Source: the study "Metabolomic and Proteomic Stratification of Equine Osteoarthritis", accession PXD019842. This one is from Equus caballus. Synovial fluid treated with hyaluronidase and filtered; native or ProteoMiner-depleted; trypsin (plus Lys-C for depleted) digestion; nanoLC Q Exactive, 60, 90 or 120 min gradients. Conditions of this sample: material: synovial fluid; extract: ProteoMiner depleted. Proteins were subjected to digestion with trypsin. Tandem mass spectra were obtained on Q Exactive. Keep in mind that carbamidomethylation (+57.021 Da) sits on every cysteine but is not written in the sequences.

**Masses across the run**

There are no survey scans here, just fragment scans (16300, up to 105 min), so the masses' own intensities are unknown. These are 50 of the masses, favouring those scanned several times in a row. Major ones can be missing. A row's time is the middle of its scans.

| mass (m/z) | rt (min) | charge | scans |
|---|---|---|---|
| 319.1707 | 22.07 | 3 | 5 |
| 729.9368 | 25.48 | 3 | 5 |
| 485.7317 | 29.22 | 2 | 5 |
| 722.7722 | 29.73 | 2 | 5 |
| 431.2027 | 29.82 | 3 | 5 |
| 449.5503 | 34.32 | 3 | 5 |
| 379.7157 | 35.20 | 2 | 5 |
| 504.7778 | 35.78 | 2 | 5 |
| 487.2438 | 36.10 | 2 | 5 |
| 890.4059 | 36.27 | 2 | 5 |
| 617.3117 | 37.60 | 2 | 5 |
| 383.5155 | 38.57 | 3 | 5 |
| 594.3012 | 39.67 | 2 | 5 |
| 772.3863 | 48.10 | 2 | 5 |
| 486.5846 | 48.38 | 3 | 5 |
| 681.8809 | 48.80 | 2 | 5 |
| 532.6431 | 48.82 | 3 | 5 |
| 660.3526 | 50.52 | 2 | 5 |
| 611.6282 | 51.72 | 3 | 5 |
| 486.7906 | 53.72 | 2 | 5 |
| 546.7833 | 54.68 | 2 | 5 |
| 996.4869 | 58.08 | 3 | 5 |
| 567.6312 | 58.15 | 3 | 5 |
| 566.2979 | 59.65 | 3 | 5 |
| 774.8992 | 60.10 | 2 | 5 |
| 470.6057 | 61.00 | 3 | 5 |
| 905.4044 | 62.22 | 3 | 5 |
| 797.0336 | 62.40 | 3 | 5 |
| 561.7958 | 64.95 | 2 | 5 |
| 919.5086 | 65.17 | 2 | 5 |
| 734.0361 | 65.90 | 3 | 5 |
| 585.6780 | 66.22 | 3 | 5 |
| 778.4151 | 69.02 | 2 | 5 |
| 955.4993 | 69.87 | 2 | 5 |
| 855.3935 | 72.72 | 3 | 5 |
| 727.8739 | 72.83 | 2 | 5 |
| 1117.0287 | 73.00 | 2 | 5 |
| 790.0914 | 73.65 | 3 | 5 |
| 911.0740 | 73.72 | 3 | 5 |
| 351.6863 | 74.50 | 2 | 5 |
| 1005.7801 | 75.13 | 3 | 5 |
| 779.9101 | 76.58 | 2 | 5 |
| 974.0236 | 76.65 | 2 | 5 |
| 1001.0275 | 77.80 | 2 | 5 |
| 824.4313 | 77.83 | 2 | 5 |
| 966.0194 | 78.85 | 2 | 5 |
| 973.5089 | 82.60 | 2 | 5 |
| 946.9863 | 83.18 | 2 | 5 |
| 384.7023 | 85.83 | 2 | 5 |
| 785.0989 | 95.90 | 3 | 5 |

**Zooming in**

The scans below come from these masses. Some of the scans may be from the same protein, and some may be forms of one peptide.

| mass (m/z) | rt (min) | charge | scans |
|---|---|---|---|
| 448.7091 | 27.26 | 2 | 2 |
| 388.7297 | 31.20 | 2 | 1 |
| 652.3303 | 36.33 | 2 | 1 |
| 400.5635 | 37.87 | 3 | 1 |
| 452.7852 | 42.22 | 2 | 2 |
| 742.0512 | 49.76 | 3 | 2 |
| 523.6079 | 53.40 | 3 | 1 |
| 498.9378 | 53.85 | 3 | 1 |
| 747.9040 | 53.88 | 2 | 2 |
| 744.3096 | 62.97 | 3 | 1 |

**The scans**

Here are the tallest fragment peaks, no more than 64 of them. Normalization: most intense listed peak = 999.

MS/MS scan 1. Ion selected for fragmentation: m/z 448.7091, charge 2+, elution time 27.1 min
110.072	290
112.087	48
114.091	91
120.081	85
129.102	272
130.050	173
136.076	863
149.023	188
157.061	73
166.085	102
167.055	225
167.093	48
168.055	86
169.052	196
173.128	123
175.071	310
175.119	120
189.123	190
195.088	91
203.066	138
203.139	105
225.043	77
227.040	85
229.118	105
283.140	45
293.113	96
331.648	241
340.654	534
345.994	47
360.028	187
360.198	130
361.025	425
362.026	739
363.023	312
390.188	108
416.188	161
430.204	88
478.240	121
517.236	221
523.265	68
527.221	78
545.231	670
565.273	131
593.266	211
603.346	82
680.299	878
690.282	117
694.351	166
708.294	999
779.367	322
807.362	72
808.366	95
Candidate sequences:
#1 DSGREYVA: very high, 98%
What each peak is: 112.09 [imm R-NH3] | 136.08 [imm Y] | 175.07 [a2] | 189.12 [y2] | 203.07 [b2] | 416.19 [b4] | 430.20 [SGRE internal] | 517.24 [a5] | 527.22 [b5-H2O] | 545.23 [b5] | 680.30 [a6] | 690.28 [b6-H2O] | 694.35 [y6] | 708.29 [b6] | 779.37 [a7] | 807.36 [b7]

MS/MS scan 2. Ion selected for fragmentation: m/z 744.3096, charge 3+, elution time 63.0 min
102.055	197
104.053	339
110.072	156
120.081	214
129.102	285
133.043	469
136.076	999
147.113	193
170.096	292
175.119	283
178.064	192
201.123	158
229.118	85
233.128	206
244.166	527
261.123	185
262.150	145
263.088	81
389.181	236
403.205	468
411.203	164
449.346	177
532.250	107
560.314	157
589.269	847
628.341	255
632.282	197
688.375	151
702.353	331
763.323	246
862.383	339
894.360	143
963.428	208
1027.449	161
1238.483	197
Candidate sequences:
#1 PYQGWMMVDCTCLGEGNGR: very high, 99%
What each peak is: 102.06 [imm E] | 104.05 [imm M] | 133.04 [imm C(cam)] | 136.08 [imm Y] | 175.12 [y1] | 233.13 [a2] | 261.12 [b2] | 263.09 [MM internal] | 389.18 [b3] | 403.21 [y4] | 532.25 [y5] | 589.27 [y6] | 632.28 [b5] | 702.35 [y7] | 763.32 [b6] | 862.38 [y8] | 894.36 [b7] | 963.43 [y9] | 1238.48 [y11]

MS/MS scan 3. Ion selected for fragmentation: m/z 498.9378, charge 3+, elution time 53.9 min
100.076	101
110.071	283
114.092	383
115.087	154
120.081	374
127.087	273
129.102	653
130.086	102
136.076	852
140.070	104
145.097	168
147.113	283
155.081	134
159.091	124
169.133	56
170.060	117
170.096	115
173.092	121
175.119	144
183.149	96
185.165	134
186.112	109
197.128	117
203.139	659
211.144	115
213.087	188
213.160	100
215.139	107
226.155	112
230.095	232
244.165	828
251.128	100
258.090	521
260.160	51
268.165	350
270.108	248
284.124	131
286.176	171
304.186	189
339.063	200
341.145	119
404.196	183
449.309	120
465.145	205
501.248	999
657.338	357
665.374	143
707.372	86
Candidate sequences:
#1 ATLVGPDALGVPCPK: very high, 99%
What each peak is: 129.10 [y1-H2O] | 130.09 [y1-NH3] | 145.10 [a2] | 147.11 [y1] | 155.08 [b2-H2O] | 173.09 [b2] | 226.16 [y2-H2O] | 244.17 [y2] | 251.13 [y4²⁺] | 268.17 [b3-H2O] | 270.11 [GPD internal] | 284.12 [PDA internal] | 286.18 [b3] | 341.15 [GPDA internal] | 404.20 [y3] | 501.25 [y4] | 657.34 [y6] | 707.37 [b8-H2O]

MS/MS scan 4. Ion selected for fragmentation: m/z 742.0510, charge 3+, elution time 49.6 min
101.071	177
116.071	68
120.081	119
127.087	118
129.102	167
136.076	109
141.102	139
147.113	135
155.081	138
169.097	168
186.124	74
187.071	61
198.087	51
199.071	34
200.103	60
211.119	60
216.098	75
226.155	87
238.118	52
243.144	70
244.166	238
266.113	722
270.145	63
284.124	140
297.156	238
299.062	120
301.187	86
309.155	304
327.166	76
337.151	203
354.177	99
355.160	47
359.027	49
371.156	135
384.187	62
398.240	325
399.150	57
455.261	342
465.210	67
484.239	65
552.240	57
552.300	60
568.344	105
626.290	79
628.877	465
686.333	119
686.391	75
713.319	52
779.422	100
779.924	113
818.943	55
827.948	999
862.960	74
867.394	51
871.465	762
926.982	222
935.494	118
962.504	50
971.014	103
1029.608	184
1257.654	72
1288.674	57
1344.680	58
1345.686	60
Candidate sequences:
#1 EGPAQSPGEDARPGPPLLGPGPK: very high, 99%
What each peak is: 101.07 [imm Q] | 127.09 [GP-CO internal] | 129.10 [y1-H2O] | 141.10 [PA-CO internal] | 147.11 [y1] | 155.08 [GP internal] | 169.10 [PA internal] | 187.07 [b2] | 198.09 [QS-H2O internal] | 200.10 [AQ internal] | 216.10 [QS internal] | 226.16 [y2-H2O] | 244.17 [y2] | 266.11 [b3-H2O] | 284.12 [b3] | 297.16 [PAQ internal] | 301.19 [y3] | 309.16 [GPGP internal] | 327.17 [a4] | 337.15 [b4-H2O] | 354.18 [GPAQ internal] | 355.16 [b4] | 371.16 [SPGE internal] | 384.19 [PAQS internal] | 398.24 [y4] | 399.15 [PGED internal] | 455.26 [y5] | 465.21 [b5-H2O] | 552.24 [b6-H2O] | 568.34 [y6] | 626.29 [PGEDAR internal] | 628.88 [y13²⁺] | 686.39 [y14²⁺] | 779.42 [y16²⁺] | 779.92 [y16²⁺ 13C] | 818.94 [y17-H2O²⁺] | 827.95 [y17²⁺] | 862.96 [y18-NH3²⁺] | 871.47 [y18²⁺] | 926.98 [y19-NH3²⁺] | 935.49 [y19²⁺] | 962.50 [y20-NH3²⁺] | 971.01 [y20²⁺] | 1029.61 [y11]

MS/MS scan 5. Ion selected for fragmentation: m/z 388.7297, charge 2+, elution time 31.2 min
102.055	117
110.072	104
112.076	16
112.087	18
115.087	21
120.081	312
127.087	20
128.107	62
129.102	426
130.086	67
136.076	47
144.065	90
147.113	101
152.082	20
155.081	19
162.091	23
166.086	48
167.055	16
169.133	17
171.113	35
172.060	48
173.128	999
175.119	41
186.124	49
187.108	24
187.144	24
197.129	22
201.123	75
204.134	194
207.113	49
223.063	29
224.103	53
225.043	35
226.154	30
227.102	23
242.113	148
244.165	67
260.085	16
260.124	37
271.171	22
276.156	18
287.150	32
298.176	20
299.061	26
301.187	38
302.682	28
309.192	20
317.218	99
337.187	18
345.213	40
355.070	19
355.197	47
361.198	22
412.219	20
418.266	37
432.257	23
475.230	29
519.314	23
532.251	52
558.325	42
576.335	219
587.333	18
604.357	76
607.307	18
Candidate sequences:
#1 SLGTTLGK: very high, 99%
What each peak is: 129.10 [y1-H2O] | 130.09 [y1-NH3] | 147.11 [y1] | 171.11 [LG internal] | 173.13 [a2] | 186.12 [y2-H2O] | 187.11 [y2-NH3] | 201.12 [b2] | 204.13 [y2] | 242.11 [GTT-H2O internal] | 260.12 [GTT internal] | 317.22 [y3] | 345.21 [y7²⁺] | 418.27 [y4] | 519.31 [y5] | 558.33 [y6-H2O] | 576.34 [y6]

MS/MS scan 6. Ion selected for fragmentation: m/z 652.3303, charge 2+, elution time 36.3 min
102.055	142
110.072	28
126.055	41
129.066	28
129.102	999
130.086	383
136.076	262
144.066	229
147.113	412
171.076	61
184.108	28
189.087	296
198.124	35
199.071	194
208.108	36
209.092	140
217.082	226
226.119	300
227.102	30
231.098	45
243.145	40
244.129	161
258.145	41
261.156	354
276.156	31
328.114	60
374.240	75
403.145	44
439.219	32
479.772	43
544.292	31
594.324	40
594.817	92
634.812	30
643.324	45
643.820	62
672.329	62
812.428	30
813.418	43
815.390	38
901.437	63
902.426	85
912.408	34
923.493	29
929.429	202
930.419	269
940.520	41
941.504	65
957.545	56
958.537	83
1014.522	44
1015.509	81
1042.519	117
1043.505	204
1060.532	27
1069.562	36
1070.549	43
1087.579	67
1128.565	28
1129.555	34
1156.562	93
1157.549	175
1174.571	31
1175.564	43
Candidate sequences:
#1 DTEGLRQ[+0.9840]ELNK: high, 95%
What each peak is: 102.06 [imm E] | 129.10 [y1-H2O] | 130.09 [y1-NH3] | 147.11 [y1] | 189.09 [a2] | 199.07 [b2-H2O] | 217.08 [b2] | 231.10 [TE internal] | 243.15 [y2-H2O] | 244.13 [y2-NH3] | 261.16 [y2] | 328.11 [b3-H2O] | 374.24 [y3] | 403.15 [b4] | 479.77 [y8²⁺] | 544.29 [y9²⁺] | 594.82 [y10²⁺] | 643.32 [prec-H2O²⁺] | 643.82 [prec-NH3²⁺] | 672.33 [b6] | 902.43 [a8] | 912.41 [b8-H2O] | 930.42 [b8] | 940.52 [y8-H2O] | 941.50 [y8-NH3] | 958.54 [y8] | 1015.51 [a9] | 1043.51 [b9] | 1069.56 [y9-H2O] | 1070.55 [y9-NH3] | 1087.58 [y9] | 1129.56 [a10] | 1157.55 [b10]

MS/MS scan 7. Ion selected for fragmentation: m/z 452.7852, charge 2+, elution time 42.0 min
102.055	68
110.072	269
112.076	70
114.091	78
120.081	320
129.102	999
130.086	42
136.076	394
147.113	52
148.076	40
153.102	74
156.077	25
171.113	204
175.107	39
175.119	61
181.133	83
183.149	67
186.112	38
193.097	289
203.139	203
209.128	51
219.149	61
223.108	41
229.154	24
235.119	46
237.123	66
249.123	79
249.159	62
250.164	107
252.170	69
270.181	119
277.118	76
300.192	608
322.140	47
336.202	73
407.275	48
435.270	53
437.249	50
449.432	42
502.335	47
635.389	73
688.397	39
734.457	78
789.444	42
Candidate sequences:
#1 IGVSIFLR: high, 95%
What each peak is: 120.08 [imm F] | 153.10 [b2-H2O] | 171.11 [b2] | 175.12 [y1] | 252.17 [b3-H2O] | 270.18 [b3] | 435.27 [y3] | 635.39 [y5] | 734.46 [y6]

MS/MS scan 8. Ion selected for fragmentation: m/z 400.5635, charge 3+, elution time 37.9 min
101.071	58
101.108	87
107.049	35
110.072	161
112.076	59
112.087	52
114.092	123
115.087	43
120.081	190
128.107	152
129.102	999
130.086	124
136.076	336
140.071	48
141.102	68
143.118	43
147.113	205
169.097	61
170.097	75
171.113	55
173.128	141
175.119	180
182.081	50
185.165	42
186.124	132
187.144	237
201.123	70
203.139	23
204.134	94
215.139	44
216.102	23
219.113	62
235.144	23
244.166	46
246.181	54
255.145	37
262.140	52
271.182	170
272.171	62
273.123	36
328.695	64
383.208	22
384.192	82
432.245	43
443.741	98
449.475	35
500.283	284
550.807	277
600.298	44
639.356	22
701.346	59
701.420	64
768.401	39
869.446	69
Candidate sequences:
#1 VTLTEDRLPR: very high, 99%
What each peak is: 112.09 [imm R-NH3] | 173.13 [a2] | 175.12 [y1] | 201.12 [b2] | 255.15 [y2-NH3] | 271.18 [y4²⁺] | 272.17 [y2] | 328.70 [y5²⁺] | 443.74 [y7²⁺] | 500.28 [y8²⁺] | 550.81 [y9²⁺] | 639.36 [y5-NH3] | 768.40 [y6-NH3] | 869.45 [y7-NH3]

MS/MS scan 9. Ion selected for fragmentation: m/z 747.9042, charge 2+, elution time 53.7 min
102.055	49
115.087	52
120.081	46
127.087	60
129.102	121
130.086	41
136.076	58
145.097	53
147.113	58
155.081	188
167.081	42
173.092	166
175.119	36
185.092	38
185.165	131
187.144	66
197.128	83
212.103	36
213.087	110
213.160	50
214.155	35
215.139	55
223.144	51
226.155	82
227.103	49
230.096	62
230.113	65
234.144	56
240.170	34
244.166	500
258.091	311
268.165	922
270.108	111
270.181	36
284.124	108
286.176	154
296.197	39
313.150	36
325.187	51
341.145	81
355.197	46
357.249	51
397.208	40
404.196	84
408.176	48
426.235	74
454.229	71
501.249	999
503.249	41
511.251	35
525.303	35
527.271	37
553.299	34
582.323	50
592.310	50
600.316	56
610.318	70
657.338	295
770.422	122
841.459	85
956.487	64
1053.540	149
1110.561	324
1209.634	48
The same neutral mass as scan 3, at another charge and at about the same time. The peaks in common include that scan's b2, b3, y1, y2, y3, y4 and y6.
Candidate sequences:
#1 ATLVGPDALGVPCPK: very high, 99%
What each peak is: 129.10 [y1-H2O] | 130.09 [y1-NH3] | 145.10 [a2] | 147.11 [y1] | 155.08 [b2-H2O] | 173.09 [b2] | 185.09 [PD-CO internal] | 185.17 [LV-CO internal] | 187.14 [TL-CO internal] | 197.13 [VP internal] | 213.09 [PD internal] | 213.16 [LV internal] | 215.14 [TL internal] | 226.16 [y2-H2O] | 230.10 [PC-CO internal] | 244.17 [y2] | 258.09 [PC internal] | 268.17 [b3-H2O] | 270.11 [GPD internal] | 270.18 [LVG internal] | 284.12 [PDA internal] | 286.18 [b3] | 341.15 [GPDA internal] | 397.21 [PDAL internal] | 404.20 [y3] | 454.23 [PDALG internal] | 501.25 [y4] | 527.27 [y10²⁺] | 553.30 [PDALGV internal] | 600.32 [y5] | 657.34 [y6] | 770.42 [y7] | 841.46 [y8] | 956.49 [y9] | 1053.54 [y10] | 1110.56 [y11] | 1209.63 [y12]

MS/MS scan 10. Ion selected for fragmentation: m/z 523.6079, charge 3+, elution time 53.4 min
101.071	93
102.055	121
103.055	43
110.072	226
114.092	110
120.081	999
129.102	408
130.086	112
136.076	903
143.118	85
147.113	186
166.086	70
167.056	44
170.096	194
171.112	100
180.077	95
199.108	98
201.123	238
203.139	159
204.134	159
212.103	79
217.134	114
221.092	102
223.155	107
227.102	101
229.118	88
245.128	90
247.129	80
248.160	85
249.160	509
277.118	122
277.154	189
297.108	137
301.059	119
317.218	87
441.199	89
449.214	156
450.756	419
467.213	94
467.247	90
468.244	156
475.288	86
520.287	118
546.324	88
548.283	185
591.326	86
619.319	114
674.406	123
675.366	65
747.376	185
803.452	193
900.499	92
Candidate sequences:
#1 REYVAQFEASALGK: very high, 99%
What each peak is: 101.07 [imm Q] | 102.06 [imm E] | 120.08 [imm F] | 129.10 [y1-H2O] | 130.09 [y1-NH3] | 136.08 [imm Y] | 147.11 [y1] | 204.13 [y2] | 317.22 [y3] | 449.21 [b3] | 475.29 [y5] | 520.29 [a4] | 546.32 [y6] | 548.28 [b4] | 591.33 [a5] | 619.32 [b5] | 675.37 [y7] | 747.38 [b6]

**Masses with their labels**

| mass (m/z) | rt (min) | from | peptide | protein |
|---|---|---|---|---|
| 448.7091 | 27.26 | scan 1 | DSGREYVA | APOA1 |
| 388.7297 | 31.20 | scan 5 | SLGTTLGK | APOA1 |
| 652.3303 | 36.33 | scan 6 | DTEGLRQ[+0.9840]ELNK | APOA1 |
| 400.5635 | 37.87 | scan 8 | VTLTEDRLPR | ADAMTS13 |
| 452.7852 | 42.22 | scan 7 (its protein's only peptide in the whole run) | IGVSIFLR | OR52B4E (rests on one peptide) |
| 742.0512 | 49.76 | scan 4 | EGPAQSPGEDARPGPPLLGPGPK | PCOLCE |
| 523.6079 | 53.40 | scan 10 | REYVAQFEASALGK | APOA1 |
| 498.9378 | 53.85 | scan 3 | ATLVGPDALGVPCPK | PCOLCE |
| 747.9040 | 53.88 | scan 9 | ATLVGPDALGVPCPK | PCOLCE |
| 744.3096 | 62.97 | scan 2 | PYQGWMMVDCTCLGEGNGR | FN1 |

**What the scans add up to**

- Scans 1, 5, 6 and 10: 4 peptides of Apolipoprotein A-I (APOA1, A0A9L0RR06). These scans cover residues 47-63, 75-82 and 101-111 of its 251 residues.
- Scans 3, 4 and 9: 2 peptides of Procollagen C-endopeptidase enhancer (PCOLCE, F6WZ69). These scans cover residues 316-338 and 363-377 of its 495 residues.